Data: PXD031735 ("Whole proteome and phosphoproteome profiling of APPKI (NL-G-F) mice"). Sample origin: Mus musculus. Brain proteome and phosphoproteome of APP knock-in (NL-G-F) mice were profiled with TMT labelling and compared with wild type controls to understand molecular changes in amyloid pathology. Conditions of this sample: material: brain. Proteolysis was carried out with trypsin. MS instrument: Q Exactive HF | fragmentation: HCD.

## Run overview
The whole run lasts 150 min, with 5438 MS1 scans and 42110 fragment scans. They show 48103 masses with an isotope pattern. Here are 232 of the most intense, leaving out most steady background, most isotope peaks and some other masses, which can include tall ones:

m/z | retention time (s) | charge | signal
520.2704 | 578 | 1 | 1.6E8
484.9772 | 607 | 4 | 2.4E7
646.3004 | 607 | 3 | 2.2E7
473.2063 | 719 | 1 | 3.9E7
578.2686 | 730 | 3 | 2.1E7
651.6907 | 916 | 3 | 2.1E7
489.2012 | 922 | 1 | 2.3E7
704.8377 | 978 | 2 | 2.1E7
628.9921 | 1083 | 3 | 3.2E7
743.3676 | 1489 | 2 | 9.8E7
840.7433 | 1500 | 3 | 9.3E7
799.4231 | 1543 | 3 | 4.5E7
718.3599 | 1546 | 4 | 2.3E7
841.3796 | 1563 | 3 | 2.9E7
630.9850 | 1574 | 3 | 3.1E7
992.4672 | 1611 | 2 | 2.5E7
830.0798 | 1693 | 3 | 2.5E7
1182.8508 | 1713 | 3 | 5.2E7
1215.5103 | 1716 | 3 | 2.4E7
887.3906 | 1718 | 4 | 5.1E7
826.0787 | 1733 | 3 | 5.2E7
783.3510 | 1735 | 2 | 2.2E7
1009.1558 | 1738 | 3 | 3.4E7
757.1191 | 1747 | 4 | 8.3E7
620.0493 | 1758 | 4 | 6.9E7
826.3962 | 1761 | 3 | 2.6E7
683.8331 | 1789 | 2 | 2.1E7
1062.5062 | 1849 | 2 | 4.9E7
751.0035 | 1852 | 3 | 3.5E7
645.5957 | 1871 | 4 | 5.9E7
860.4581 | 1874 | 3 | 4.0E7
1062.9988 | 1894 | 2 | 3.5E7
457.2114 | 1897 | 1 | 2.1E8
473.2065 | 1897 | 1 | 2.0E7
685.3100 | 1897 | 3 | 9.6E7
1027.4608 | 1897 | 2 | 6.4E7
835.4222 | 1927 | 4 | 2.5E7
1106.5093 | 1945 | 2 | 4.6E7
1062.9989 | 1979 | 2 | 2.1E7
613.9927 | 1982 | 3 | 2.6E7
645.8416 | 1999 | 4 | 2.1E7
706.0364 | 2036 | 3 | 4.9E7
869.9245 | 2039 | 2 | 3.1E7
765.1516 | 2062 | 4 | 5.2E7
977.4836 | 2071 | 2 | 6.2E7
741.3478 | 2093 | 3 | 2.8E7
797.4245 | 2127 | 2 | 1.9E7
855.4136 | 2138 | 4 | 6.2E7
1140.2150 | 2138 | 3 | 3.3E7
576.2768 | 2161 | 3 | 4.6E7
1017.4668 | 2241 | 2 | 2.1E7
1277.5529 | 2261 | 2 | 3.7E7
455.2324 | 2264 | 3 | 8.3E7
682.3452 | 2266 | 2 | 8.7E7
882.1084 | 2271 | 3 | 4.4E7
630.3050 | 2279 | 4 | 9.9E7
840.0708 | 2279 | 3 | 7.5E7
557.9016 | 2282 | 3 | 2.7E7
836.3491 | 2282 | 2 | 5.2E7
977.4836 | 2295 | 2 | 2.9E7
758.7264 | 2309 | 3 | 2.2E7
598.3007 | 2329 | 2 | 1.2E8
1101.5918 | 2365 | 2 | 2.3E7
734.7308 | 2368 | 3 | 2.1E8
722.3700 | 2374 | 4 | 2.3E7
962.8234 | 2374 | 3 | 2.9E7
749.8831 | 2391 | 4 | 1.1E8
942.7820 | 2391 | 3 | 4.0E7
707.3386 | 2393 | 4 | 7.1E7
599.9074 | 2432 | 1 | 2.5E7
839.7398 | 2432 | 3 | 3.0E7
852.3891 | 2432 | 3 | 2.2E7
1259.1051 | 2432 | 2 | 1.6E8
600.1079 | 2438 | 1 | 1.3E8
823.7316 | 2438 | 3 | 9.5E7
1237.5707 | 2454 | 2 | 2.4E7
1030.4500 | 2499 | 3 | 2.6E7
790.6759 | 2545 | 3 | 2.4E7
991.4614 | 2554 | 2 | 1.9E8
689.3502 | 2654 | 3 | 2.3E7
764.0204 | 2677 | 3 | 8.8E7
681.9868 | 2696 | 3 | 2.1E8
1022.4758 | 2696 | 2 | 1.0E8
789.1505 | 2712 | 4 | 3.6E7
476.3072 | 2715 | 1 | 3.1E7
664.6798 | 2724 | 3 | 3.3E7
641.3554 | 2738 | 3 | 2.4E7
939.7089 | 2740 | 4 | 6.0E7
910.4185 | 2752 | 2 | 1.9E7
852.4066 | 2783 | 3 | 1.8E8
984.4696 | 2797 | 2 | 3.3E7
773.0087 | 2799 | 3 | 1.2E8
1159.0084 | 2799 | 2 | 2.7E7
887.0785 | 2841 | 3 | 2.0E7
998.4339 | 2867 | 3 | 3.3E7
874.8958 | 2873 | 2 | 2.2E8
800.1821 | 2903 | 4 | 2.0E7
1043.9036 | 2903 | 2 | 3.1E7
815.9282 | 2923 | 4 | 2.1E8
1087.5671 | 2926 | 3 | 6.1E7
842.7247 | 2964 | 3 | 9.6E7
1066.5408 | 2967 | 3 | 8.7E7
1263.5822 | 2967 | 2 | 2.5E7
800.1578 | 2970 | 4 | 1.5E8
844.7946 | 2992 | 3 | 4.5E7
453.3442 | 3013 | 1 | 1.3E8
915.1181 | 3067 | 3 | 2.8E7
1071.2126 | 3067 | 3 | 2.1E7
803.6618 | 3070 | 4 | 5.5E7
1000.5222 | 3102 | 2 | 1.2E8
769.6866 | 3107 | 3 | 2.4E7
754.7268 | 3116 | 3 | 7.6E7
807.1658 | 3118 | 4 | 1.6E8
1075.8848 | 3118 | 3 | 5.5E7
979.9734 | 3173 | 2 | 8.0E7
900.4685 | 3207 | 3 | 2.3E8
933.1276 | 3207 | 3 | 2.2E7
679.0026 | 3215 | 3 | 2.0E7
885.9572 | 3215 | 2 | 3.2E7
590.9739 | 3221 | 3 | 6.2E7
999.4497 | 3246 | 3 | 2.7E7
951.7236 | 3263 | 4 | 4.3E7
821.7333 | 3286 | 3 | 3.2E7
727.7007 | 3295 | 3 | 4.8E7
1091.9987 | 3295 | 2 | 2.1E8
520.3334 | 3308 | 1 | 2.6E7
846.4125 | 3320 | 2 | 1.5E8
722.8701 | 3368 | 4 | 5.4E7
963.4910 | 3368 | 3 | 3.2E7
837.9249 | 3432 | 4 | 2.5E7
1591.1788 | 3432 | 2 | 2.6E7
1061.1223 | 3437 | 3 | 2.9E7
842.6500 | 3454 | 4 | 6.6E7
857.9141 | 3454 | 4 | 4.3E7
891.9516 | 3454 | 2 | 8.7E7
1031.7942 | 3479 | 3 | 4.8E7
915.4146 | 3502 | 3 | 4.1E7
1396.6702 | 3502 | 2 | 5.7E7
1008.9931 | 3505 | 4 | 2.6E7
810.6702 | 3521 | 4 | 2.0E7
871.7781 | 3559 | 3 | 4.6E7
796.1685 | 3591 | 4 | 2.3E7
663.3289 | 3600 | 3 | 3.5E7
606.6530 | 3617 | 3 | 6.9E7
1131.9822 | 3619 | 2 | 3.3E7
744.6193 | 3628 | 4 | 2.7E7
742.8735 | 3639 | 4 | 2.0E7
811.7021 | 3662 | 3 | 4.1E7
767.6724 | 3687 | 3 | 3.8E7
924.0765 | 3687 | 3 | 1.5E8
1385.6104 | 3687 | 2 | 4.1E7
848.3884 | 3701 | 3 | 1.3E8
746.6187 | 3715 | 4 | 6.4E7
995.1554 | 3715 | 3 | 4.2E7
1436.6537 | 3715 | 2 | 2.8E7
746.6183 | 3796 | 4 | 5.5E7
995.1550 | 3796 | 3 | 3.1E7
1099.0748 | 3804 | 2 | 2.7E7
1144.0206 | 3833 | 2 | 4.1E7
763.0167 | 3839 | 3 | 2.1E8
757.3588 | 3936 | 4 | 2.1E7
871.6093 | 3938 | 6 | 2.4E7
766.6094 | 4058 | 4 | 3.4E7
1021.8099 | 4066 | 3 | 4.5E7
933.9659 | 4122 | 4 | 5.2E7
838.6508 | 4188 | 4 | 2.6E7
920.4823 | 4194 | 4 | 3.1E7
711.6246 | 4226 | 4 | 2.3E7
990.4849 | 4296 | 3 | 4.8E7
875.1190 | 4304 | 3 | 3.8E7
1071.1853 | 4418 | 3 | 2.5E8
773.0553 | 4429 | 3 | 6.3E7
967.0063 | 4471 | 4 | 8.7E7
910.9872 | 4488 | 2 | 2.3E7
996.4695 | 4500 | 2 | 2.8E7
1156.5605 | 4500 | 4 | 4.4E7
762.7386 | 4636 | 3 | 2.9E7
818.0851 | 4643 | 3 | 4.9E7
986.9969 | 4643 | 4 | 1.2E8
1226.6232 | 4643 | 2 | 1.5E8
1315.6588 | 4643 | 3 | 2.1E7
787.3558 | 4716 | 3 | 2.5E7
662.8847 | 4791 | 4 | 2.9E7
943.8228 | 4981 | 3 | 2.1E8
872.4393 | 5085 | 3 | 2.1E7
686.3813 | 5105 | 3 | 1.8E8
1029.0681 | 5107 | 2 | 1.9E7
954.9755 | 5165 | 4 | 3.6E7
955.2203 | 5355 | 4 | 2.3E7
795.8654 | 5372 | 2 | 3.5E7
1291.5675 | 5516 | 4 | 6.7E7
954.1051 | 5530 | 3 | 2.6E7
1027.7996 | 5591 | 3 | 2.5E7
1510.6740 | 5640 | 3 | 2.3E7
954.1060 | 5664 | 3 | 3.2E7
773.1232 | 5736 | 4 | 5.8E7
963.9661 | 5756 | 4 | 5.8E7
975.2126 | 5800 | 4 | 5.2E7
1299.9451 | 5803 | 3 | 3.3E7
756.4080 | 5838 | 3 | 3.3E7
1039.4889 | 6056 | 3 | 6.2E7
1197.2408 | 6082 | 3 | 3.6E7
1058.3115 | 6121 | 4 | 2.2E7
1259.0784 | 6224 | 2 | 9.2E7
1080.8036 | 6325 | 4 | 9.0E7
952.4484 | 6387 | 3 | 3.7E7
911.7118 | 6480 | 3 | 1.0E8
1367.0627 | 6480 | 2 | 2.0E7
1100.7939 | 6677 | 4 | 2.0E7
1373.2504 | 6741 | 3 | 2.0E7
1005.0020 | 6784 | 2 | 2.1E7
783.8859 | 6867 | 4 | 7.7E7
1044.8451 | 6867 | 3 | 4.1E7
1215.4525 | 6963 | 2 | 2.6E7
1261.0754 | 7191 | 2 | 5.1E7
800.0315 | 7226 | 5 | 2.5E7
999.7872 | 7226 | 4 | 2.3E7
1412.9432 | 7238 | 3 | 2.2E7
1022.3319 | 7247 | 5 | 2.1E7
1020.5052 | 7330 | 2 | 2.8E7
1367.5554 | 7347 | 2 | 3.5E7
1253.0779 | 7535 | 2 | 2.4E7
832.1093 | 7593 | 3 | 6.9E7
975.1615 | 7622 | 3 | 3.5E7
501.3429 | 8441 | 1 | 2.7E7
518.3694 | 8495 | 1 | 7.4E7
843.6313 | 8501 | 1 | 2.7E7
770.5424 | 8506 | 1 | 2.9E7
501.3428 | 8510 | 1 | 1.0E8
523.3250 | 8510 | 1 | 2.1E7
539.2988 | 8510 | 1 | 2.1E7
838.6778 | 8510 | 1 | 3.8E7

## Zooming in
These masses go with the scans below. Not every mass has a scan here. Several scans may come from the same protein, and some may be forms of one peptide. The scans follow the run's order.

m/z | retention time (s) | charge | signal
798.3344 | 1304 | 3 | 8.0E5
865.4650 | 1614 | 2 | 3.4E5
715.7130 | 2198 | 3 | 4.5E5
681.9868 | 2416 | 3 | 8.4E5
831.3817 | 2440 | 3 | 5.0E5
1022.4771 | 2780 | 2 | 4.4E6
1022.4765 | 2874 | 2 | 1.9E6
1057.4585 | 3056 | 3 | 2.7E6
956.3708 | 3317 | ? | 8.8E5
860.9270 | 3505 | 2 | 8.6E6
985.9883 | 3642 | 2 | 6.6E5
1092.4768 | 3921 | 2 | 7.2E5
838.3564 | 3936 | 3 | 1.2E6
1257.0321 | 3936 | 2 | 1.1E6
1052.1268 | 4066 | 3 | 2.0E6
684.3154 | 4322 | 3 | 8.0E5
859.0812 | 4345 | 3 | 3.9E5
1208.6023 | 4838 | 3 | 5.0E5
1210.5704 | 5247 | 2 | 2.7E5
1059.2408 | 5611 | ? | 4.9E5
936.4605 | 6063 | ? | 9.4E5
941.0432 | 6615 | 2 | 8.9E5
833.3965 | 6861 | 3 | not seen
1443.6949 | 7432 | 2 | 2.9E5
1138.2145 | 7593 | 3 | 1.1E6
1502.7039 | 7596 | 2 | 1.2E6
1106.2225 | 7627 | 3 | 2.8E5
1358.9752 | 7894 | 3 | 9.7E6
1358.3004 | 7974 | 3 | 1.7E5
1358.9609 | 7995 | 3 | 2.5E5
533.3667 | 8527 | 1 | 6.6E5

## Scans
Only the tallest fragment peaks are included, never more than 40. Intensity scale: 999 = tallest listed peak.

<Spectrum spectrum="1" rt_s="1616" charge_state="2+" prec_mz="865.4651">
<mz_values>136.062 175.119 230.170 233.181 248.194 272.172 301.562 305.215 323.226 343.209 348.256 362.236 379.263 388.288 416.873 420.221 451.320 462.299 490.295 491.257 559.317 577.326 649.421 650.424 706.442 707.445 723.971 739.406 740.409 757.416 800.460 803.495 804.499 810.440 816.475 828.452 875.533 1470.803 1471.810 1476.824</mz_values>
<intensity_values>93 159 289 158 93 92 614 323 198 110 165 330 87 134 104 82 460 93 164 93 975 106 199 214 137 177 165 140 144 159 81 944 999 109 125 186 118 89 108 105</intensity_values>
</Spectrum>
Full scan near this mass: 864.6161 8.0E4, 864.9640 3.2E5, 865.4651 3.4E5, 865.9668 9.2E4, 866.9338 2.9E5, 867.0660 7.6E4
Fragment ions: y1 at 451.320, y3 at 649.421, y4 at 706.442, y5 at 803.495, b1 at 362.236, b2 at 490.295, b3 at 577.326, b3-H2O at 559.317, b5-H3PO4 at 757.416, b6-H3PO4 at 828.452, a2 at 462.299, intact tag at 305.215, y3 M+1 at 650.424, y4 M+1 at 707.445, y5 M+1 at 804.499
Best match: (+304.21)-GQSPT(+79.97)APGPTK(+304.21) isolated at M+1
Certainty: more likely than not
Other contenders: (+304.21)-GQS(+79.97)PTAPGPTK(+304.21) isolated at M+1 (less likely)
Protein: Microtubule-associated protein 6 (Map6, Q7TSJ2)

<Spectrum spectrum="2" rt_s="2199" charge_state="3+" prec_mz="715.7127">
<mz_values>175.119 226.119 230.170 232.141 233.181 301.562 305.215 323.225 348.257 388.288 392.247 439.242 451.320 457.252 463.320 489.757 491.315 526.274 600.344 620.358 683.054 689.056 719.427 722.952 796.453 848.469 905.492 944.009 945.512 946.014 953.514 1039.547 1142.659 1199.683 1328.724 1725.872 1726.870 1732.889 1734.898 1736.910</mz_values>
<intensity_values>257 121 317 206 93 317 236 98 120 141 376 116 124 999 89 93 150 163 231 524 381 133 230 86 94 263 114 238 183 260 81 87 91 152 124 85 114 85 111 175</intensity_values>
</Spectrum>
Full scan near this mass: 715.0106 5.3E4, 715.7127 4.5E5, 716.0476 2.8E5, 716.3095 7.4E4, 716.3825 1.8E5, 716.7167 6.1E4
Fragment ions: y1 at 175.119, y2 at 232.141, y4 at 457.252, b1 at 392.247, b2 at 491.315, b3 at 620.358, b4 at 719.427, b5 at 848.469, b6 at 905.492, y4-H2O at 439.242, y5-H3PO4 at 526.274, y8-H3PO4 at 1142.659, y9-H3PO4 at 1199.683, y9-H3PO4^2 at 600.344, y10-H3PO4 at 1328.724, a2 at 463.320, precursor-H3PO4^3 at 683.054, int PQ at 226.119, intact tag at 305.215
Best match: (+304.21)-SVEVEGPSK(+304.21)S(+79.97)PQGR
Certainty: almost certain
Other contenders: none close
Protein: ORC ubiquitin ligase 1 (Obi1, Q8K2Y0)

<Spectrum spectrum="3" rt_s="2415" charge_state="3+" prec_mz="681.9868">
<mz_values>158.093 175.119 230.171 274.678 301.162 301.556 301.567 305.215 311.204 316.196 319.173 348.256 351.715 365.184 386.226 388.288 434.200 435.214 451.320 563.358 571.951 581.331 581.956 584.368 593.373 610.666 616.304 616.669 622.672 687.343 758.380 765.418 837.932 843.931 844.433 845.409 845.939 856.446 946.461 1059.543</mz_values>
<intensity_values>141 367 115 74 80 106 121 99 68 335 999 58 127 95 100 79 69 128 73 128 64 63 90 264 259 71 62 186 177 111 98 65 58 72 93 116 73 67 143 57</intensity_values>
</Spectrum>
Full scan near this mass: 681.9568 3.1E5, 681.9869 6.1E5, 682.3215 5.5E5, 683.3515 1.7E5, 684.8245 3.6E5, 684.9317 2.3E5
Fragment ions: y1 at 175.119, y3 at 319.173, y4 at 434.200, b2^2 at 274.678, b3^2 at 365.184, y1-NH3 at 158.093, y3-H2O at 301.162, y6-H3PO4 at 616.304, y7-H3PO4 at 687.343, y8-H3PO4 at 758.380, y9-H3PO4 at 845.409, y10-H3PO4 at 946.461, y11-H3PO4 at 1059.543, b3-H3PO4^2 at 316.196, b4-H3PO4^2 at 351.715, b5-H2O^2 at 435.214, b9-H3PO4^2 at 581.331, intact tag at 305.215
Best match: (+304.21)-SRT(+79.97)ASLTSAAS(+79.97)IDGSR
Certainty: more likely than not
Other contenders: (+304.21)-S(+79.97)RTASLTSAAS(+79.97)IDGSR (less likely)
Protein: Protein NDRG2 (Ndrg2, Q9QYG0)

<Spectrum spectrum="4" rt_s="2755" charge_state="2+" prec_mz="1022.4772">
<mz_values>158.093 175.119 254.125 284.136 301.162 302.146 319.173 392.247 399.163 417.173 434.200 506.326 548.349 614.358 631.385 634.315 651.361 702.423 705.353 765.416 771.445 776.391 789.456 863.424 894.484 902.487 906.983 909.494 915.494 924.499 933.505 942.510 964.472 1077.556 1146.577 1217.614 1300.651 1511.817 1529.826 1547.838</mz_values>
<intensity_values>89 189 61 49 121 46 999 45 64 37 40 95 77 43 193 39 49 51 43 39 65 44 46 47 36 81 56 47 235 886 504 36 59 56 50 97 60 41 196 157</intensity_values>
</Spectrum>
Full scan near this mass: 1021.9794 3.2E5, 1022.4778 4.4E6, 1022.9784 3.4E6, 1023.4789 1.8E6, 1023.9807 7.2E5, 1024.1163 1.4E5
Fragment ions: y1 at 175.119, y3 at 319.173, y4 at 434.200, y6 at 634.315, y7 at 705.353, y8 at 776.391, y9 at 863.424, y10 at 964.472, y11 at 1077.556, b1 at 392.247, b2 at 548.349, y1-NH3 at 158.093, y3-H2O at 301.162, y3-NH3 at 302.146, y4-NH3 at 417.173, y12-H3PO4 at 1146.577, y13-H3PO4 at 1217.614, b3-H3PO4 at 631.385, b4-H3PO4 at 702.423
Best match: (+304.21)-SRT(+79.97)AS(+79.97)LTSAASIDGSR
Certainty: highly likely
Other contenders: none close
Protein: Protein NDRG2 (Ndrg2, Q9QYG0)

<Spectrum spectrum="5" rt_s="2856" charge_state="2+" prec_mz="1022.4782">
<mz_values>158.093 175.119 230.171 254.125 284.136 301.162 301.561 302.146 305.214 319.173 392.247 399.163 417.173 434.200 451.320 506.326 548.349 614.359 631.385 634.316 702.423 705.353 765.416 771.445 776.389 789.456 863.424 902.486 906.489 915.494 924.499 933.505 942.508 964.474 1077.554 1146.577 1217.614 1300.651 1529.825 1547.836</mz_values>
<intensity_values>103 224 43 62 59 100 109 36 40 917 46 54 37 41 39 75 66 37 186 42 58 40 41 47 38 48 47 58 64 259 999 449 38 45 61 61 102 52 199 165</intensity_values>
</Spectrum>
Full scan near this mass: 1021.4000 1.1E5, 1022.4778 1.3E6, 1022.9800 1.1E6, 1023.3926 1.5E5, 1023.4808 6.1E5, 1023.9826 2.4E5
Same precursor as scan 4, but 2 min later. Recurring here: that scan's y3, y4, y6, y7, y8, y9, y10 and y11.
Fragment ions: y1 at 175.119, y3 at 319.173, y4 at 434.200, y6 at 634.316, y7 at 705.353, y8 at 776.389, y9 at 863.424, y10 at 964.474, y11 at 1077.554, b1 at 392.247, b2 at 548.349, y1-NH3 at 158.093, y3-H2O at 301.162, y3-NH3 at 302.146, y4-NH3 at 417.173, y12-H3PO4 at 1146.577, y13-H3PO4 at 1217.614, b3-H3PO4 at 631.385, b4-H3PO4 at 702.423, intact tag at 305.214
Best match: (+304.21)-SRT(+79.97)AS(+79.97)LTSAASIDGSR
Certainty: highly likely
Other contenders: (+304.21)-SRT(+79.97)ASLT(+79.97)SAASIDGSR (less likely)
Protein: Protein NDRG2 (Ndrg2, Q9QYG0)

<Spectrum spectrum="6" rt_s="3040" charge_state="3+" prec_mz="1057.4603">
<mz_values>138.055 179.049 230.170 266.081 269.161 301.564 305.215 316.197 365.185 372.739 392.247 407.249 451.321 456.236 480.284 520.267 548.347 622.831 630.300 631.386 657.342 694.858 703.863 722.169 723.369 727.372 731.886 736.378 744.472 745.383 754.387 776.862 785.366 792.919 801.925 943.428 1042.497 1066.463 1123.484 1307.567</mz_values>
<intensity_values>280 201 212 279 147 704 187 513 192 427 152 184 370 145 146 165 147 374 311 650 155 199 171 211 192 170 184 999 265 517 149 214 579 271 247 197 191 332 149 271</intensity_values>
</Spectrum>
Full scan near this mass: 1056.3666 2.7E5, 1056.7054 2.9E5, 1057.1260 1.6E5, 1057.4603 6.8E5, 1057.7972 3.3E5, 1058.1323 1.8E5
Fragment ions: y1 at 179.049, y2 at 266.081, b1 at 392.247, b2 at 548.347, b3^2 at 365.185, y10-CH4SO at 1066.463, y11-CH4SO at 1123.484, b3-H3PO4 at 631.386, b3-H3PO4^2 at 316.197, b4-H3PO4 at 744.472, b4-H3PO4^2 at 372.739, b5-H2O^2 at 456.236, b6-H3PO4^2 at 480.284, b6-H2O^2 at 520.267, b11-H3PO4^2 at 703.863, b12-H3PO4^2 at 754.387, intact tag at 305.215
Best match: (+304.21)-SRT(+79.97)LSQSSESGTLPS(+79.97)GPPGHTM(+15.99)EVSC(+57.02) isolated at M+1
Certainty: about even
Other contenders: (+304.21)-SRT(+79.97)LSQSSESGTLPSGPPGHT(+79.97)M(+15.99)EVSC(+57.02) isolated at M+1 (about even)
Protein: Protein NDRG2 (Ndrg2, Q9QYG0)

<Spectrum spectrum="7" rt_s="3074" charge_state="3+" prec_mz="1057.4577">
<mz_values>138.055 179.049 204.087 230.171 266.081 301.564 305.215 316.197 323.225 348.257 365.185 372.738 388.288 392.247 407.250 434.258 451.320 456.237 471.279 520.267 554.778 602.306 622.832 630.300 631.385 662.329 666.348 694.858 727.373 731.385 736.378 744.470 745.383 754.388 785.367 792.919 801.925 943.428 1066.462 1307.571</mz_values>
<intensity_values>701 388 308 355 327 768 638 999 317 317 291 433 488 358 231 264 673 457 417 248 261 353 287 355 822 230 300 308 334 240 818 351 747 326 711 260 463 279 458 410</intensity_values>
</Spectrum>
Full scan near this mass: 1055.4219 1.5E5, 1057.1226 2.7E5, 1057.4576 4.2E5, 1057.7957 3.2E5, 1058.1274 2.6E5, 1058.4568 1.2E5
Fragment ions: y1 at 179.049, y2 at 266.081, b1 at 392.247, b3^2 at 365.185, y10-CH4SO at 1066.462, y13-CH4SO at 1307.571, b3-H3PO4 at 631.385, b3-H3PO4^2 at 316.197, b4-H3PO4 at 744.470, b4-H3PO4^2 at 372.738, b5-H3PO4^2 at 456.237, b6-H3PO4^2 at 520.267, intact tag at 305.215
Best match: (+304.21)-SRT(+79.97)LS(+79.97)QSSESGTLPSGPPGHTM(+15.99)EVSC(+57.02) isolated at M+1
Certainty: more likely than not
Other contenders: (+304.21)-SRT(+79.97)LSQSSESGTLPS(+79.97)GPPGHTM(+15.99)EVSC(+57.02) isolated at M+1 (less likely)
Protein: Protein NDRG2 (Ndrg2, Q9QYG0), if the peptide is right

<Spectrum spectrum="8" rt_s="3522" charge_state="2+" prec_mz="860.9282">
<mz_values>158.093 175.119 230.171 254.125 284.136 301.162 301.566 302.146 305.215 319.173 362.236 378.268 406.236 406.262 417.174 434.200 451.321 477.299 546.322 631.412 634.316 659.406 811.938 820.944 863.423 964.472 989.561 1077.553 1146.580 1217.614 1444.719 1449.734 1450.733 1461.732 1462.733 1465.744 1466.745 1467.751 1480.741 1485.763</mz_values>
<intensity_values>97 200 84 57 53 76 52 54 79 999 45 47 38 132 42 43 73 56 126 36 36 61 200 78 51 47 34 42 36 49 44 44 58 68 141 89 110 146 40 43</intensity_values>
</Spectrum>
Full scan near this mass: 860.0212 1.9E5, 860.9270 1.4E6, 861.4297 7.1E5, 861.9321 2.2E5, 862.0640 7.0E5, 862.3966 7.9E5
Against scan 4, the neutral mass is about 323.10 Da lighter. Shared peaks include scan 4's y1, y3, y4, y6, y9, y10 and y11.
Fragment ions: y1 at 175.119, y3 at 319.173, y4 at 434.200, y6 at 634.316, y9 at 863.423, y10 at 964.472, y11 at 1077.553, b1 at 406.262, b2 at 477.299, y1-NH3 at 158.093, y3-H2O at 301.162, y3-NH3 at 302.146, y4-NH3 at 417.174, y12-H3PO4 at 1146.580, y13-H3PO4 at 1217.614, b3-H3PO4 at 546.322, b4-H3PO4 at 659.406, b8-H3PO4 at 989.561, a1 at 378.268, precursor-H3PO4^2 at 811.938, intact tag at 305.215
Best match: (+304.21)-TAS(+79.97)LTSAASIDGSR
Certainty: almost certain
Other contenders: none close
Protein: Protein NDRG2 (Ndrg2, Q9QYG0)

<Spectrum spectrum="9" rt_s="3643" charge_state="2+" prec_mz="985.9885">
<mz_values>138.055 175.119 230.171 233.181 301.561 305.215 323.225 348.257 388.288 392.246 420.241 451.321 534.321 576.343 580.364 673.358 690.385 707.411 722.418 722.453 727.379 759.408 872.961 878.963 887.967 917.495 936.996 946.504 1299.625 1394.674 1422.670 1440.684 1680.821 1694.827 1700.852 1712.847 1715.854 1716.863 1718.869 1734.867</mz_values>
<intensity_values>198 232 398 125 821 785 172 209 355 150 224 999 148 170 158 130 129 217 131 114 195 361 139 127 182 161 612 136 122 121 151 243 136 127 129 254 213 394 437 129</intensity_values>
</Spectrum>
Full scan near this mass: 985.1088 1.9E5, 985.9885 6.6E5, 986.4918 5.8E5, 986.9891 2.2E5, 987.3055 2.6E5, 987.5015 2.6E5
Fragment ions: y1 at 451.321, y2 at 580.364, b1 at 420.241, b2 at 576.343, b3 at 690.385, y10-H3PO4^2 at 727.379, b3-NH3 at 673.358, b4-H3PO4 at 759.408, b10-H3PO4 at 1422.670, a1 at 392.246, precursor-H3PO4^2 at 936.996, intact tag at 305.215
Best match: (+304.21)-DRNS(+79.97)WGGFSEK(+304.21)
Certainty: more likely than not
Other contenders: (+304.21)-DRNSWGGFS(+79.97)EK(+304.21) (less likely)
Protein: Atlastin-1 (Atl1, Q8BH66)

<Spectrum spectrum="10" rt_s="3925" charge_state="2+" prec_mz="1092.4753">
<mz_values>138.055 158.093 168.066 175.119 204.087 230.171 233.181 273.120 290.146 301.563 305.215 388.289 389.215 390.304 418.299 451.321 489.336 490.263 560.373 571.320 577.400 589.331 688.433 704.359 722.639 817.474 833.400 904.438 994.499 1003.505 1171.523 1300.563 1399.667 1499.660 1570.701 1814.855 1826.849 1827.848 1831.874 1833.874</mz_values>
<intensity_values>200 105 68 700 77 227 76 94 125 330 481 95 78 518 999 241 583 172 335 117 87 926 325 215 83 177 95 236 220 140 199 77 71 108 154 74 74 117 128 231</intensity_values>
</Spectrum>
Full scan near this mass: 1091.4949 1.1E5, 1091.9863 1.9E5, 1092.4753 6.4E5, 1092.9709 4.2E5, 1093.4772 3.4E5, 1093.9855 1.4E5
Fragment ions: y1 at 175.119, y2 at 290.146, y3 at 389.215, y4 at 490.263, y5 at 589.331, y6 at 704.359, y7 at 833.400, y8 at 904.438, b1 at 418.299, b2 at 489.336, b3 at 560.373, b4 at 688.433, b5 at 817.474, y1-NH3 at 158.093, y2-NH3 at 273.120, y5-H2O at 571.320, a1 at 390.304, intact tag at 305.215
Best match: (+304.21)-LAAQES(+79.97)S(+79.97)EAEDVTVDR
Certainty: almost certain
Other contenders: none close
Protein: WASH complex subunit 2 (Washc2, Q6PGL7)

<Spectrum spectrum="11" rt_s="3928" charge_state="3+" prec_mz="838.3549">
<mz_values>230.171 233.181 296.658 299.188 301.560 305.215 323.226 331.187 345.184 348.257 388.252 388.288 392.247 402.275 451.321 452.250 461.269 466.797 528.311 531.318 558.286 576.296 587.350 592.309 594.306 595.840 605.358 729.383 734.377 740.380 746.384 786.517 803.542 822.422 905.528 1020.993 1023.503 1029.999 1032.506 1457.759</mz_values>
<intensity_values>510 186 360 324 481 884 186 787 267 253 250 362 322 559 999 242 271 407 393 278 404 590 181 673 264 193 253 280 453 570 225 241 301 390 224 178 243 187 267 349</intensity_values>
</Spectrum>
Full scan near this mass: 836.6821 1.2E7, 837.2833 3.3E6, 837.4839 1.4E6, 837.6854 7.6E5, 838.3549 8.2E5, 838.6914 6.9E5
Fragment ions: y1 at 451.321, y4 at 803.542, y4^2 at 402.275, y5^2 at 466.797, y6^2 at 531.318, y7^2 at 595.840, b1 at 392.247, y4-NH3 at 786.517, b2-H3PO4 at 461.269, b3-H3PO4 at 576.296, intact tag at 305.215
Best match: (+304.21)-SS(+79.97)DWS(+79.97)S(+79.97)EEEEPVRK(+304.21)
Certainty: more likely than not
Other contenders: none close
Protein: Atlastin-1 (Atl1, Q8BH66), if the peptide is right

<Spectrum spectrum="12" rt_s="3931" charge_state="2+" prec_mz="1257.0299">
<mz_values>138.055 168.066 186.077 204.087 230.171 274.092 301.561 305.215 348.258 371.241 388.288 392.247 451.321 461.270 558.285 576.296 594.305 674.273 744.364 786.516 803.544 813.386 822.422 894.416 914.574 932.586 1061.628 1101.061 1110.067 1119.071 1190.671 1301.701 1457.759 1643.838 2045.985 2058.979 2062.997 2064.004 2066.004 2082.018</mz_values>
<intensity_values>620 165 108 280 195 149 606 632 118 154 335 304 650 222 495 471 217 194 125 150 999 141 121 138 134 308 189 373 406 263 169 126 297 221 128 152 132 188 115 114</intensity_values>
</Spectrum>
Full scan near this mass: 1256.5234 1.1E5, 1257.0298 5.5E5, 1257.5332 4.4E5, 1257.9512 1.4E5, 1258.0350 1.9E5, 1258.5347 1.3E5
Fragment ions: y1 at 451.321, y4 at 803.544, y5 at 932.586, y6 at 1061.628, y7 at 1190.671, b1 at 392.247, b3 at 674.273, y4-NH3 at 786.516, y5-H2O at 914.574, y8-H2O at 1301.701, b2-H3PO4 at 461.270, b3-H3PO4 at 576.296, intact tag at 305.215
Best match: (+304.21)-SS(+79.97)DWS(+79.97)S(+79.97)EEEEPVRK(+304.21)
Certainty: highly likely
Other contenders: none close
Protein: Atlastin-1 (Atl1, Q8BH66)

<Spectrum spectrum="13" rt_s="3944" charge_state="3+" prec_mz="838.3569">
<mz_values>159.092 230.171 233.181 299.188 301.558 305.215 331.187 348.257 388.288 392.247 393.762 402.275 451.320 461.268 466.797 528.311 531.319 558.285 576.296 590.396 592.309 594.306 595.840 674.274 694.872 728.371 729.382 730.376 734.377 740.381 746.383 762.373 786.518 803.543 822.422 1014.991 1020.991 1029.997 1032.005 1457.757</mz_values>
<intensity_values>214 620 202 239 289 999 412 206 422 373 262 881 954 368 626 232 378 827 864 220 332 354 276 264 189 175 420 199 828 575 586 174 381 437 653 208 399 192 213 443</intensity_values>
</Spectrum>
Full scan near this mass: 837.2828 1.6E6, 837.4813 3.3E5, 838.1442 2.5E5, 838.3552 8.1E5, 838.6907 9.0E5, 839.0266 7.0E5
Same neutral mass as scan 12, at another charge and at about the same time. Recurring here: that scan's b1, b3, y1 and y4.
Fragment ions: y1 at 451.320, y4 at 803.543, y4^2 at 402.275, y5^2 at 466.797, y6^2 at 531.319, y7^2 at 595.840, b1 at 392.247, b3 at 674.274, y2-NH3 at 590.396, y4-NH3 at 786.518, y4-NH3^2 at 393.762, y9-H3PO4^2 at 694.872, b2-H3PO4 at 461.268, b3-H3PO4 at 576.296, b4-H3PO4 at 762.373, W immonium at 159.092, intact tag at 305.215
Best match: (+304.21)-SS(+79.97)DWS(+79.97)S(+79.97)EEEEPVRK(+304.21)
Certainty: highly likely
Other contenders: (+304.21)-S(+79.97)SDWS(+79.97)S(+79.97)EEEEPVRK(+304.21) (less likely)
Protein: Atlastin-1 (Atl1, Q8BH66)

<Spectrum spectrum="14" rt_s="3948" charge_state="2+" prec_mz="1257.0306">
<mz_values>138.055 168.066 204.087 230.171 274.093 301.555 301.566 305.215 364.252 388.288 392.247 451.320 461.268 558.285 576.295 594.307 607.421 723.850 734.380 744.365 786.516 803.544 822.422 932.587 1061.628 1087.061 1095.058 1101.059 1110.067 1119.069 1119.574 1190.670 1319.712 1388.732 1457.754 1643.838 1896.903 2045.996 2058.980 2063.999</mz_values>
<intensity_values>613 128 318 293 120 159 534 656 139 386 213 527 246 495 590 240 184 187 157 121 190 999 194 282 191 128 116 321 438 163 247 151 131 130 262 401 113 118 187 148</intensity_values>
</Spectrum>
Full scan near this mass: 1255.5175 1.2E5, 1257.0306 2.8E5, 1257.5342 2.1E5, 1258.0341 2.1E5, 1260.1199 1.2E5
The same precursor as scan 12 and at about the same time. The peaks in common include that scan's b1, y1, y4, y5, y6 and y7.
Fragment ions: y1 at 451.320, y2 at 607.421, y4 at 803.544, y5 at 932.587, y6 at 1061.628, y7 at 1190.670, y8 at 1319.712, b1 at 392.247, y4-NH3 at 786.516, y9-H3PO4 at 1388.732, b2-H3PO4 at 461.268, b3-H3PO4 at 576.295, a1 at 364.252, intact tag at 305.215
Best match: (+304.21)-SS(+79.97)DWS(+79.97)S(+79.97)EEEEPVRK(+304.21)
Certainty: more likely than not
Other contenders: none close
Protein: Atlastin-1 (Atl1, Q8BH66), if the peptide is right

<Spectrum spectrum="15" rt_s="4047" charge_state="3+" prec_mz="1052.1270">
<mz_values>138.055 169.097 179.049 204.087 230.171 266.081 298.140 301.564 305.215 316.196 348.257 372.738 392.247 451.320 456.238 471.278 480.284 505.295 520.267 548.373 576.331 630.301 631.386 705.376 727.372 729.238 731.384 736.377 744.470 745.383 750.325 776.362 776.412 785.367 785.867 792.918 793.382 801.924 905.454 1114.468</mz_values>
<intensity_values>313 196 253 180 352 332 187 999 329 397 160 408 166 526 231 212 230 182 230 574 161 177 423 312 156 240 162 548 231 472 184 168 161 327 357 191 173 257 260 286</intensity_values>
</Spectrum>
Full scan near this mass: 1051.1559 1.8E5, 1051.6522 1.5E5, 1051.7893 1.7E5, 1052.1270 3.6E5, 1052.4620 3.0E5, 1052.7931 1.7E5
Fragment ions: y1 at 179.049, y2 at 266.081, y10 at 1114.468, b1 at 392.247, b3-H3PO4 at 631.386, b3-H3PO4^2 at 316.196, b4-H3PO4 at 744.470, b4-H3PO4^2 at 372.738, b5-H3PO4^2 at 456.238, b6-H3PO4^2 at 520.267, intact tag at 305.215
Best match: (+304.21)-SRT(+79.97)LS(+79.97)QSSESGTLPSGPPGHTMEVSC(+57.02) isolated at M+1
Certainty: about even
Other contenders: (+304.21)-SRT(+79.97)LSQSSESGTLPS(+79.97)GPPGHTMEVSC(+57.02) isolated at M+1 (less likely); (+304.21)-SRT(+79.97)LSQSSES(+79.97)GTLPSGPPGHTMEVSC(+57.02) isolated at M+1 (less likely)
Protein: Protein NDRG2 (Ndrg2, Q9QYG0), if the peptide is right

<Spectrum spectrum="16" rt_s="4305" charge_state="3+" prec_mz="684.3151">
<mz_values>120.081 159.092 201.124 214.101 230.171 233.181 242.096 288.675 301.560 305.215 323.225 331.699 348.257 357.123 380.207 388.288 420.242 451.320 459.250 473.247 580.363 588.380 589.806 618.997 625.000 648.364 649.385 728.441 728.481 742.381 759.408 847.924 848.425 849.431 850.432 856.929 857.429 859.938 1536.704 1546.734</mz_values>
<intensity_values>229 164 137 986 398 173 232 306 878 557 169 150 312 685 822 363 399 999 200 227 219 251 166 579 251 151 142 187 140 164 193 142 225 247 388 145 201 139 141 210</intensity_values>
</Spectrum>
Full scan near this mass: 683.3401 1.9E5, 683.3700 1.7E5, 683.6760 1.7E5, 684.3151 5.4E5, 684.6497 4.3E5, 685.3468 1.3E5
Fragment ions: y1 at 451.320, y2 at 580.363, b1 at 420.242, b2^2 at 288.675, y3-H3PO4 at 649.385, b4-H3PO4 at 759.408, b4-H3PO4^2 at 380.207, b5-H3PO4^2 at 473.247, F immonium at 120.081, W immonium at 159.092, intact tag at 305.215
Best match: (+304.21)-DRNS(+79.97)WGGFS(+79.97)EK(+304.21)
Certainty: almost certain
Other contenders: none close
Protein: Atlastin-1 (Atl1, Q8BH66)

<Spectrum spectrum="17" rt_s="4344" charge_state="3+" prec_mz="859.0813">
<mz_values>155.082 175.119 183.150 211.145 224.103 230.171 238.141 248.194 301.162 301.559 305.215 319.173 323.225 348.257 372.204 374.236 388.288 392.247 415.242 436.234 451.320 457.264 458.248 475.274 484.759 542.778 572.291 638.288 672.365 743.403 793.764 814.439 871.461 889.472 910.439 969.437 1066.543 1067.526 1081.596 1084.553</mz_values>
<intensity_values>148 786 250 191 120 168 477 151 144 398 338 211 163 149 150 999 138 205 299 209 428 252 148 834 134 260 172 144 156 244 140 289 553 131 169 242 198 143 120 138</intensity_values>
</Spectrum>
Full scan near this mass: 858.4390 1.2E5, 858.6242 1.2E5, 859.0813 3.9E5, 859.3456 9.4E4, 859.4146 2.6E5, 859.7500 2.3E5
Fragment ions: y1 at 175.119, y4 at 475.274, y4^2 at 238.141, b8 at 969.437, y4-H2O at 457.264, y4-NH3 at 458.248, y5-H2O at 572.291, y10-H3PO4 at 1084.553, y10-H3PO4^2 at 542.778, b3-H2O at 638.288, b5-H3PO4 at 672.365, b6-H3PO4 at 743.403, b7-H3PO4 at 814.439, b8-H3PO4 at 871.461, b10-H3PO4 at 1081.596, int GP at 155.082, int PL-CO at 183.150, int PL at 211.145, int GSR at 301.162, intact tag at 305.215
Best match: (+304.21)-S(+79.97)PSGGAAGPLLTPS(+79.97)QSLDGSRR
Certainty: about even
Other contenders: (+304.21)-S(+79.97)PSGGAAGPLLTPSQS(+79.97)LDGSRR (about even)
Protein: BTB/POZ domain-containing protein KCTD12 (Kctd12, Q6WVG3)

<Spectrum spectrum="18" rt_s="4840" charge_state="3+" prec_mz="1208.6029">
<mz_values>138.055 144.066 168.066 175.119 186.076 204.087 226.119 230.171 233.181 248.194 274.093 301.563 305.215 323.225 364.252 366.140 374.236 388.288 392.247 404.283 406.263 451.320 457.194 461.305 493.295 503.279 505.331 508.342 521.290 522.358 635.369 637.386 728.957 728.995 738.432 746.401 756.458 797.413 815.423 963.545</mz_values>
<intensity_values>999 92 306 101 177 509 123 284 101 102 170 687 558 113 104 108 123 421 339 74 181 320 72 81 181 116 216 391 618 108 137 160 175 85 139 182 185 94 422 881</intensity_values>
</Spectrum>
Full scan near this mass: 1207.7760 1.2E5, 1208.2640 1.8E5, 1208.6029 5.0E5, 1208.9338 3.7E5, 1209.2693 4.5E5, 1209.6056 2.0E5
Fragment ions: y1 at 451.320, y2 at 508.342, y3 at 637.386, y4 at 738.432, y6 at 963.545, b1 at 392.247, b2 at 521.290, b4 at 746.401, b2-H2O at 503.279, b5-H3PO4 at 815.423, a1 at 364.252, a2 at 493.295, int PTEE at 457.194, intact tag at 305.215
Best match: (+304.21)-SEPQS(+79.97)PTEELSEAENESK(+304.21)PQTEGK(+304.21)
Certainty: highly likely
Other contenders: none close
Protein: Sorting nexin-19 (Snx19, Q6P4T1)

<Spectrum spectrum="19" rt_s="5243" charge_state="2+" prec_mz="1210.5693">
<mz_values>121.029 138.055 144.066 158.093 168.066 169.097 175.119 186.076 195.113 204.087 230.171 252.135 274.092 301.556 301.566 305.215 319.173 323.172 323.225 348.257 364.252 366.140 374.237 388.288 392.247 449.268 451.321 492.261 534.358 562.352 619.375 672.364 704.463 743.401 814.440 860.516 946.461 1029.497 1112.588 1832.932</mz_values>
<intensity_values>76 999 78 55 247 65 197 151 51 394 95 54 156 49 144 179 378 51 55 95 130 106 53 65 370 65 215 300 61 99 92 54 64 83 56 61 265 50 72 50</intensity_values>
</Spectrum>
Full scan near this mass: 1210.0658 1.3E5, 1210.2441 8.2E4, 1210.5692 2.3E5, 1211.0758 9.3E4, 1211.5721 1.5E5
Fragment ions: y1 at 175.119, y4 at 492.261, b1 at 392.247, b2 at 449.268, b3 at 562.352, b4 at 619.375, b7 at 860.516, y1-NH3 at 158.093, a1 at 364.252, a3 at 534.358, intact tag at 305.215
Best match: (+304.21)-SGLGLGAAS(+79.97)ASTSGSGPADSVMR
Certainty: about even
Other contenders: (+304.21)-SGLGLGAASAS(+79.97)TSGSGPADSVMR (less likely); (+304.21)-SGLGLGAASASTS(+79.97)GSGPADSVMR (less likely); (+304.21)-SGLGLGAASASTSGS(+79.97)GPADSVMR (less likely)
Protein: Microtubule-associated protein 6 (Map6, Q7TSJ2), if the peptide is right

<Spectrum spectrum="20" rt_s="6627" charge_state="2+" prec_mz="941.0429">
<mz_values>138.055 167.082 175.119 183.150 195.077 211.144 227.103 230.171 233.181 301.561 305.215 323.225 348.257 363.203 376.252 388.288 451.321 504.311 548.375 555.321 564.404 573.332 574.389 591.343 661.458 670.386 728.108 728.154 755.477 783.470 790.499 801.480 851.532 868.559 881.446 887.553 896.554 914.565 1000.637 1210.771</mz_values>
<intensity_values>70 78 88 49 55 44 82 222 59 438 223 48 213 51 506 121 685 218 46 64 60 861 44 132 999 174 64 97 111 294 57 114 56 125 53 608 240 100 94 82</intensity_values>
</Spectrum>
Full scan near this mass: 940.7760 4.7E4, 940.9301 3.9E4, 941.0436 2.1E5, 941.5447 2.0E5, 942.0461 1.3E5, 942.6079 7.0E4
Fragment ions: y1 at 451.321, y2 at 564.404, y3 at 661.458, y4 at 790.499, y5 at 887.553, y6 at 1000.637, y8 at 1210.771, b1 at 376.252, b2 at 504.311, b5 at 881.446, b3-H3PO4 at 573.332, b4-H3PO4 at 670.386, b5-H3PO4 at 783.470, b6-H3PO4 at 896.554, a1 at 348.257, int PL-CO at 183.150, int PL at 211.144, int PE at 227.103, intact tag at 305.215
Best match: (+304.21)-AQS(+79.97)PLLPEPLK(+304.21)
Certainty: almost certain
Other contenders: none close
Protein: Microtubule-associated protein 6 (Map6, Q7TSJ2)

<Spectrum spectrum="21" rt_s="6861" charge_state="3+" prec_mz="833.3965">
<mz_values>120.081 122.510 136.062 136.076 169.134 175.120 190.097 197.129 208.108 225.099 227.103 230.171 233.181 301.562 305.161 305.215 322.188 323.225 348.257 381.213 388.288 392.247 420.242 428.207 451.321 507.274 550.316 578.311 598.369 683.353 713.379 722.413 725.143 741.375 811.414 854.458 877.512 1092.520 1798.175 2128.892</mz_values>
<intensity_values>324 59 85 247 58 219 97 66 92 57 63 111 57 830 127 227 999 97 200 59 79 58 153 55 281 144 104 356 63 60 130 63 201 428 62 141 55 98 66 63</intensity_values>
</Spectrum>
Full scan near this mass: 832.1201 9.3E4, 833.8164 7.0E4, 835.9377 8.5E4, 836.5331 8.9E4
Fragment ions: y1 at 175.120, y2 at 322.188, y5 at 683.353, y6 at 811.414, y9 at 1092.520, b1 at 420.242, b2 at 507.274, b3 at 578.311, b4 at 741.375, b5 at 854.458, y2-NH3 at 305.161, a1 at 392.247, a3 at 550.316, a4 at 713.379, int SH at 225.099, F immonium at 120.081, Y immonium at 136.076, intact tag at 305.215
Best match: (+304.21)-DSAYISSS(+79.97)PLGSHQVFDFR isolated at M+1
Certainty: about even
Other contenders: (+304.21)-DSAYISS(+79.97)SPLGSHQVFDFR isolated at M+1 (less likely); (+304.21)-DSAYIS(+79.97)SSPLGSHQVFDFR isolated at M+1 (less likely)
Protein: Protein TANC2 (Tanc2, A2A690)

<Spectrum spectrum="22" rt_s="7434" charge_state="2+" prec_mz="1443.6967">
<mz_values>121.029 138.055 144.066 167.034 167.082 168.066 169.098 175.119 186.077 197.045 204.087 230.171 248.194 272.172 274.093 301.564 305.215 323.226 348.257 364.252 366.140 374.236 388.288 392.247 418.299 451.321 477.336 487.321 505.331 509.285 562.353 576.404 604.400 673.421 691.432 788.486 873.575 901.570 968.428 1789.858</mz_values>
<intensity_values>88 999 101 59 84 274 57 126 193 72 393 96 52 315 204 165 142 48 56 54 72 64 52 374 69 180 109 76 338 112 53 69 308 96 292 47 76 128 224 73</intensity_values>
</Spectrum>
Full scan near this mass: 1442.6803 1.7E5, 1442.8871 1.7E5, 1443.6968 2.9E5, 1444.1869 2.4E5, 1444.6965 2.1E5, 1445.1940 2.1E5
Fragment ions: y1 at 175.119, y2 at 272.172, b1 at 392.247, b2 at 505.331, b3 at 604.400, b4 at 691.432, b5 at 788.486, b6 at 901.570, y5-H3PO4 at 509.285, y9-H3PO4 at 968.428, b2-H2O at 487.321, b4-H2O at 673.421, a1 at 364.252, a2 at 477.336, a3 at 576.404, a6 at 873.575, int PA at 169.098, intact tag at 305.215
Best match: (+304.21)-SLVSPIPS(+79.97)PTGTISVPN(+0.98)SC(+57.02)PAS(+79.97)PR
Certainty: about even
Other contenders: (+304.21)-SLVSPIPS(+79.97)PTGTISVPNSC(+57.02)PAS(+79.97)PR isolated at M+1 (less likely); (+304.21)-SLVSPIPS(+79.97)PTGTIS(+79.97)VPNSC(+57.02)PASPR isolated at M+1 (less likely)
Protein: Forkhead box protein K1 (Foxk1, P42128), if the peptide is right

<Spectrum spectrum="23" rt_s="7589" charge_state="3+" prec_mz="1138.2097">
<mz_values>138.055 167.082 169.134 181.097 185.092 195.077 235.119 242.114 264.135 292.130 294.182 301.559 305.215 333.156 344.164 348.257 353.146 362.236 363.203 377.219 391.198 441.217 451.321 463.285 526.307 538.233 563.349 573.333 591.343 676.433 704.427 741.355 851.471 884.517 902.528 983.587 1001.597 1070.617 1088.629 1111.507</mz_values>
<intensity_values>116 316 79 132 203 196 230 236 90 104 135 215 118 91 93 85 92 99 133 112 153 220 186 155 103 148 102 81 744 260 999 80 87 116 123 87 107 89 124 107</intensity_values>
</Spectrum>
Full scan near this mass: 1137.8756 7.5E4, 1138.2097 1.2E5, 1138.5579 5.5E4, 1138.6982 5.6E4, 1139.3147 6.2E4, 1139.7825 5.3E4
Fragment ions: b1 at 362.236, b2 at 463.285, b3 at 591.343, b4 at 704.427, b6 at 902.528, b7 at 1001.597, b8 at 1088.629, y2-H3PO4 at 185.092, y3-H3PO4 at 242.114, y10-H3PO4 at 1111.507, b3-H2O at 573.333, b6-H2O at 884.517, b7-H2O at 983.587, b8-H2O at 1070.617, a3 at 563.349, a4 at 676.433, int PH at 235.119, int PPV at 294.182, int PVM(+15.99) at 344.164, int PPVM(+15.99) at 441.217, int PHTEYI at 741.355, intact tag at 305.215
Best match: (+304.21)-GTQLPTVSPS(+79.97)PPVM(+15.99)IPTVPHTEYIEGS(+79.97)P isolated at M+1
Certainty: more likely than not
Other contenders: (+304.21)-GTQLPTVSPSPPVM(+15.99)IPT(+79.97)VPHTEYIEGS(+79.97)P isolated at M+1 (less likely)
Protein: Microtubule-associated protein 6 (Map6, Q7TSJ2), if the peptide is right

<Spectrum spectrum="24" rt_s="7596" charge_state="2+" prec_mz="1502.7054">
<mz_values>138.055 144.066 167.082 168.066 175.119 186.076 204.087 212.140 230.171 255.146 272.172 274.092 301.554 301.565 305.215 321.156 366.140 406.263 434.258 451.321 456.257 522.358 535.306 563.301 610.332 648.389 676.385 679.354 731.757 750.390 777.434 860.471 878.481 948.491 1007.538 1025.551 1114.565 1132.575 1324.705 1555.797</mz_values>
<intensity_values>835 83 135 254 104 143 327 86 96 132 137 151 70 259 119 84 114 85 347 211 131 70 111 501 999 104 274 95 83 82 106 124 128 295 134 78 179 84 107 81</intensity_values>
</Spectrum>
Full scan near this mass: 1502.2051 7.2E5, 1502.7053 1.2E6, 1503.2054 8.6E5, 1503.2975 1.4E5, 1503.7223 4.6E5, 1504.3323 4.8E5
Fragment ions: y1 at 175.119, y2 at 272.172, y4 at 456.257, y6 at 610.332, b1 at 434.258, b2 at 563.301, b3 at 676.385, b4 at 777.434, b5 at 878.481, b6 at 1025.551, y2-NH3 at 255.146, y7-H3PO4 at 679.354, y8-H3PO4 at 750.390, y10-H3PO4 at 948.491, y12-H3PO4 at 1132.575, b5-H2O at 860.471, b6-H2O at 1007.538, a1 at 406.263, a2 at 535.306, a3 at 648.389, intact tag at 305.215
Best match: (+304.21)-EEITTFIDET(+79.97)PLPSPTAS(+79.97)PGPSPR isolated at M+1
Certainty: highly likely
Other contenders: none close
Protein: Probable G-protein coupled receptor 162 (Gpr162, Q3UN16)

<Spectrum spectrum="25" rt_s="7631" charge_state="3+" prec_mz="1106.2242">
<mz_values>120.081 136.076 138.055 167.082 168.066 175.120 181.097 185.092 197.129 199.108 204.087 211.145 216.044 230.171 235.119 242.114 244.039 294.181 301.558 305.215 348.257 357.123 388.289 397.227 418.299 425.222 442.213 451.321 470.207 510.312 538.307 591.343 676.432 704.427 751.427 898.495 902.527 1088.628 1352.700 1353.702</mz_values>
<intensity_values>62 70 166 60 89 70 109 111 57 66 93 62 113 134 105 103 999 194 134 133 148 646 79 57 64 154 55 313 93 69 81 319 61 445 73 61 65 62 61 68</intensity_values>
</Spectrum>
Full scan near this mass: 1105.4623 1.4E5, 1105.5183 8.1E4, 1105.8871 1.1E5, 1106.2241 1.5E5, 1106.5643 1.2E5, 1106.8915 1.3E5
Fragment ions: b3 at 591.343, b4 at 704.427, b6 at 902.527, b8 at 1088.628, y2-H2O at 185.092, y3-H2O at 242.114, a4 at 676.432, int PPV at 294.181, int PPVM at 425.222, int PPVMI at 538.307, Y immonium at 136.076, intact tag at 305.215
Best match: (+304.21)-GTQLPTVSPS(+79.97)PPVMIPTVPHTEYIEGSP isolated at M+1
Certainty: less likely
Other contenders: (+304.21)-GTQLPTVSPSPPVMIPTVPHTEYIEGS(+79.97)P isolated at M+1 (less likely)
Protein: Microtubule-associated protein 6 (Map6, Q7TSJ2), if the peptide is right

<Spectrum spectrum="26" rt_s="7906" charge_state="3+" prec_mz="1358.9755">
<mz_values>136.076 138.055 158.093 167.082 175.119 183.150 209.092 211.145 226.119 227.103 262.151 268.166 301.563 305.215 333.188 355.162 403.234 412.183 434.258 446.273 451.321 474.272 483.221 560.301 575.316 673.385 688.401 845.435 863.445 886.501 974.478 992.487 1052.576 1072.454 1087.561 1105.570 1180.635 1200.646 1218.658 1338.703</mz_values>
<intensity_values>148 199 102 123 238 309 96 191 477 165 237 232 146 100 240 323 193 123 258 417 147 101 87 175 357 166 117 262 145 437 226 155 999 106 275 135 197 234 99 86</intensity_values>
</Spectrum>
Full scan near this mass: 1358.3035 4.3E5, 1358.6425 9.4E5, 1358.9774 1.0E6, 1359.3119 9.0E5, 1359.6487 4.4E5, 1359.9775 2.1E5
Fragment ions: y1 at 175.119, y2 at 262.151, y3 at 333.188, y4 at 446.273, y5 at 575.316, y6 at 688.401, y8 at 886.501, b1 at 434.258, b6 at 863.445, b7 at 992.487, b8 at 1105.570, b9 at 1218.658, y1-NH3 at 158.093, y10-H3PO4 at 1052.576, y12-H3PO4 at 1180.635, y14-H3PO4 at 1338.703, b3-H2O at 560.301, b4-H2O at 673.385, b6-H2O at 845.435, b7-H2O at 974.478, b8-H2O at 1087.561, b9-H2O at 1200.646, int LP-CO at 183.150, int EP-H2O at 209.092, int LP at 211.145, int PQ at 226.119, int EP at 227.103, int PLG at 268.166, int EPQ at 355.162, int PQEG at 412.183, int PQEGA at 483.221, Y immonium at 136.076, intact tag at 305.215
Best match: (+304.21)-EGSLGDELLPLGY(+79.97)AEPEPQEGASAGAPS(+79.97)PTLELASR isolated at M+2
Certainty: about even
Other contenders: (+304.21)-EGS(+79.97)LGDELLPLGYAEPEPQEGASAGAPS(+79.97)PTLELASR isolated at M+2 (less likely); (+304.21)-EGSLGDELLPLGYAEPEPQEGAS(+79.97)AGAPS(+79.97)PTLELASR isolated at M+2 (less likely)
Protein: BTB/POZ domain-containing protein KCTD12 (Kctd12, Q6WVG3)

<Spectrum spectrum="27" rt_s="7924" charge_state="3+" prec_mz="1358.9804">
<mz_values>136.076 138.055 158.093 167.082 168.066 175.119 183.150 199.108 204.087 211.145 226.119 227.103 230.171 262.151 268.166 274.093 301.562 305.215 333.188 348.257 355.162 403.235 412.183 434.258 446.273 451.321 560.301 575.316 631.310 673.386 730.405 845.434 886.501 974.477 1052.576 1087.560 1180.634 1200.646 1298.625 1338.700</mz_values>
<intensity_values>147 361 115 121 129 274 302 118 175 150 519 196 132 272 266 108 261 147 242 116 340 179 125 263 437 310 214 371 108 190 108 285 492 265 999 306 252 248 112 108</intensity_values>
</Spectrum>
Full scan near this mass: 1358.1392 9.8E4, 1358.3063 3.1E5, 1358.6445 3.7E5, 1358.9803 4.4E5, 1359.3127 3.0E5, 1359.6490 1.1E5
Fragment ions: y1 at 175.119, y2 at 262.151, y3 at 333.188, y4 at 446.273, y5 at 575.316, y8 at 886.501, b1 at 434.258, b9 at 1298.625, y1-NH3 at 158.093, y10-H3PO4 at 1052.576, y12-H3PO4 at 1180.634, y14-H3PO4 at 1338.700, b3-H3PO4 at 560.301, b4-H3PO4 at 673.386, b5-H3PO4 at 730.405, b6-H3PO4 at 845.434, b7-H3PO4 at 974.477, b8-H3PO4 at 1087.560, b9-H3PO4 at 1200.646, int LP-CO at 183.150, int PT at 199.108, int LP at 211.145, int PQ at 226.119, int EP at 227.103, int PLG at 268.166, int EPQ at 355.162, int PQEG at 412.183, int PLGYAE at 631.310, Y immonium at 136.076, intact tag at 305.215
Best match: (+304.21)-EGS(+79.97)LGDELLPLGYAEPEPQEGASAGAPS(+79.97)PTLELASR isolated at M+2
Certainty: highly likely
Other contenders: none close
Protein: BTB/POZ domain-containing protein KCTD12 (Kctd12, Q6WVG3)

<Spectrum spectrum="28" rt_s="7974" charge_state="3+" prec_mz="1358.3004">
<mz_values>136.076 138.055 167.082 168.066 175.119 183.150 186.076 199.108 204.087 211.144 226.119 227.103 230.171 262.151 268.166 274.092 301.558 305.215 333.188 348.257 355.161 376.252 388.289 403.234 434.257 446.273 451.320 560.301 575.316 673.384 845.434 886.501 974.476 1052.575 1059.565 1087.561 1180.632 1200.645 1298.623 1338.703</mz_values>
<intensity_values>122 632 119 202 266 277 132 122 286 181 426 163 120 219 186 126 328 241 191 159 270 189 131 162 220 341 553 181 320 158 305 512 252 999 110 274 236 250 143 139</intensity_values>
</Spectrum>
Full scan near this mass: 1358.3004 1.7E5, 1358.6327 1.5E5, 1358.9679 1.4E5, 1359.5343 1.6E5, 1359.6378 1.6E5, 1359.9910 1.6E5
Fragment ions: y1 at 175.119, y2 at 262.151, y3 at 333.188, y4 at 446.273, y5 at 575.316, y8 at 886.501, b1 at 434.257, b9 at 1298.623, y10-H3PO4 at 1052.575, y12-H3PO4 at 1180.632, y14-H3PO4 at 1338.703, b3-H3PO4 at 560.301, b4-H3PO4 at 673.384, b6-H3PO4 at 845.434, b7-H3PO4 at 974.476, b8-H3PO4 at 1087.561, b9-H3PO4 at 1200.645, int LP-CO at 183.150, int PT at 199.108, int LP at 211.144, int PQ at 226.119, int EP at 227.103, int PLG at 268.166, int EPQ at 355.161, Y immonium at 136.076, intact tag at 305.215
Best match: (+304.21)-EGS(+79.97)LGDELLPLGYAEPEPQEGASAGAPS(+79.97)PTLELASR
Certainty: highly likely
Other contenders: none close
Protein: BTB/POZ domain-containing protein KCTD12 (Kctd12, Q6WVG3)

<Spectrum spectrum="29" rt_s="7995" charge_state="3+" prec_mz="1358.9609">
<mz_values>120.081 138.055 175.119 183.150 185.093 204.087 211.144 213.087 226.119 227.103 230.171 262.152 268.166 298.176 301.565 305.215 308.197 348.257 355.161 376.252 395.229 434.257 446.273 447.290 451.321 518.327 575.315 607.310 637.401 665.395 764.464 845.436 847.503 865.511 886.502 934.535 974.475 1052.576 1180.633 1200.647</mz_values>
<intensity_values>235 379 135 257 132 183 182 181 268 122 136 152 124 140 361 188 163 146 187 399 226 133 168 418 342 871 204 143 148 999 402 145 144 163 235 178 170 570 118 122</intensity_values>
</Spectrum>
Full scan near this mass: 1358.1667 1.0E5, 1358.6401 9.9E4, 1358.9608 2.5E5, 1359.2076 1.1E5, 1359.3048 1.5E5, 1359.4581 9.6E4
Fragment ions: y1 at 175.119, y2 at 262.152, y4 at 446.273, y5 at 575.315, y7^2 at 395.229, y8 at 886.502, b1 at 434.257, y10-H3PO4 at 1052.576, y12-H3PO4 at 1180.633, b6-H3PO4 at 845.436, b7-H3PO4 at 974.475, b9-H3PO4 at 1200.647, int GAP at 226.119, int PLG at 268.166, int EPQ at 355.161, intact tag at 305.215
Best match: (+304.21)-EGS(+79.97)LGDELLPLGYAEPEPQEGASAGAPS(+79.97)PTLELASR isolated at M+2
Certainty: highly likely
Other contenders: none close
Protein: BTB/POZ domain-containing protein KCTD12 (Kctd12, Q6WVG3)

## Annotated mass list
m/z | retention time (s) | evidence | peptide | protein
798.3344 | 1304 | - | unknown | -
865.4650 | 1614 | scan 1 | (+304.21)-GQSPT(+79.97)APGPTK(+304.21) isolated at M+1 (site uncertain) | Map6
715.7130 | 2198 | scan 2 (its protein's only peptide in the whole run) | (+304.21)-SVEVEGPSK(+304.21)S(+79.97)PQGR | Obi1 (rests on one peptide)
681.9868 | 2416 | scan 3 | (+304.21)-SRT(+79.97)ASLTSAAS(+79.97)IDGSR (site uncertain) | Ndrg2
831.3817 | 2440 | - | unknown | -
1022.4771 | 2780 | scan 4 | (+304.21)-SRT(+79.97)AS(+79.97)LTSAASIDGSR | Ndrg2
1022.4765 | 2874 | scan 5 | (+304.21)-SRT(+79.97)AS(+79.97)LTSAASIDGSR (site uncertain) | Ndrg2
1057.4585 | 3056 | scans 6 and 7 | (+304.21)-SRT(+79.97)LS(+79.97)QSSESGTLPSGPPGHTM(+15.99)EVSC(+57.02) isolated at M+1 (uncertain) | Ndrg2, if the peptide is right
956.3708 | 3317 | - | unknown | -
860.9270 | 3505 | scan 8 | (+304.21)-TAS(+79.97)LTSAASIDGSR | Ndrg2
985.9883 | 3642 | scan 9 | (+304.21)-DRNS(+79.97)WGGFSEK(+304.21) (site uncertain) | Atl1
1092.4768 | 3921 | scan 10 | (+304.21)-LAAQES(+79.97)S(+79.97)EAEDVTVDR | Washc2
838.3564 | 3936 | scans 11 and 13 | (+304.21)-SS(+79.97)DWS(+79.97)S(+79.97)EEEEPVRK(+304.21) (site uncertain) | Atl1
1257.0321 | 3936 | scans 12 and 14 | (+304.21)-SS(+79.97)DWS(+79.97)S(+79.97)EEEEPVRK(+304.21) | Atl1
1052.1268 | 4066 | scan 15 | (+304.21)-SRT(+79.97)LS(+79.97)QSSESGTLPSGPPGHTMEVSC(+57.02) isolated at M+1 (uncertain) | Ndrg2, if the peptide is right
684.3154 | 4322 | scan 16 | (+304.21)-DRNS(+79.97)WGGFS(+79.97)EK(+304.21) | Atl1
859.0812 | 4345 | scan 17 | (+304.21)-S(+79.97)PSGGAAGPLLTPS(+79.97)QSLDGSRR (site uncertain) | Kctd12
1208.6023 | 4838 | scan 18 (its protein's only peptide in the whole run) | (+304.21)-SEPQS(+79.97)PTEELSEAENESK(+304.21)PQTEGK(+304.21) | Snx19 (rests on one peptide)
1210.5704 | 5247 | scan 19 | (+304.21)-SGLGLGAAS(+79.97)ASTSGSGPADSVMR (only a guess) | Map6, if the peptide is right
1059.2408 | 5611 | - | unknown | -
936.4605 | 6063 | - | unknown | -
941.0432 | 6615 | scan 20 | (+304.21)-AQS(+79.97)PLLPEPLK(+304.21) | Map6
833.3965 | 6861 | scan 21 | (+304.21)-DSAYISSS(+79.97)PLGSHQVFDFR isolated at M+1 (site uncertain) | Tanc2
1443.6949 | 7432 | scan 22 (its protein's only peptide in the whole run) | (+304.21)-SLVSPIPS(+79.97)PTGTISVPN(+0.98)SC(+57.02)PAS(+79.97)PR (only a guess) | Foxk1, if the peptide is right (rests on one peptide)
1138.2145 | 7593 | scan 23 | (+304.21)-GTQLPTVSPS(+79.97)PPVM(+15.99)IPTVPHTEYIEGS(+79.97)P isolated at M+1 (uncertain) | Map6, if the peptide is right
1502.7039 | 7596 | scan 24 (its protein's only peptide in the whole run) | (+304.21)-EEITTFIDET(+79.97)PLPSPTAS(+79.97)PGPSPR isolated at M+1 | Gpr162 (rests on one peptide)
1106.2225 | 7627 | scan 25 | (+304.21)-GTQLPTVSPS(+79.97)PPVMIPTVPHTEYIEGSP isolated at M+1 (only a guess) | Map6, if the peptide is right
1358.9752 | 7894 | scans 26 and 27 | (+304.21)-EGS(+79.97)LGDELLPLGYAEPEPQEGASAGAPS(+79.97)PTLELASR isolated at M+2 | Kctd12
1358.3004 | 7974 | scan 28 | (+304.21)-EGS(+79.97)LGDELLPLGYAEPEPQEGASAGAPS(+79.97)PTLELASR | Kctd12
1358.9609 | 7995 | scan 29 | (+304.21)-EGS(+79.97)LGDELLPLGYAEPEPQEGASAGAPS(+79.97)PTLELASR isolated at M+2 | Kctd12
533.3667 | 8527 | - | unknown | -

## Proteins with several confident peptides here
- Scans 1 and 20: 2 peptides of Microtubule-associated protein 6 (Map6, Q7TSJ2). These scans cover residues 630-640 and 685-695 of its 906 residues. Scans 19, 23 and 25 may belong here too.
- Scans 3, 4, 5, 6 and 8: 3 peptides of Protein NDRG2 (Ndrg2, Q9QYG0). These scans cover residues 328-343 and 346-371 of its 371 residues. Scans 7 and 15 may belong here too.
- Scans 9, 12, 13 and 16: 2 peptides of Atlastin-1 (Atl1, Q8BH66). These scans cover residues 7-31 of its 558 residues. Scans 11 and 14 may belong here too.
- Scans 17, 26, 27, 28 and 29: 2 peptides of BTB/POZ domain-containing protein KCTD12 (Kctd12, Q6WVG3). These scans cover residues 151-208 of its 327 residues.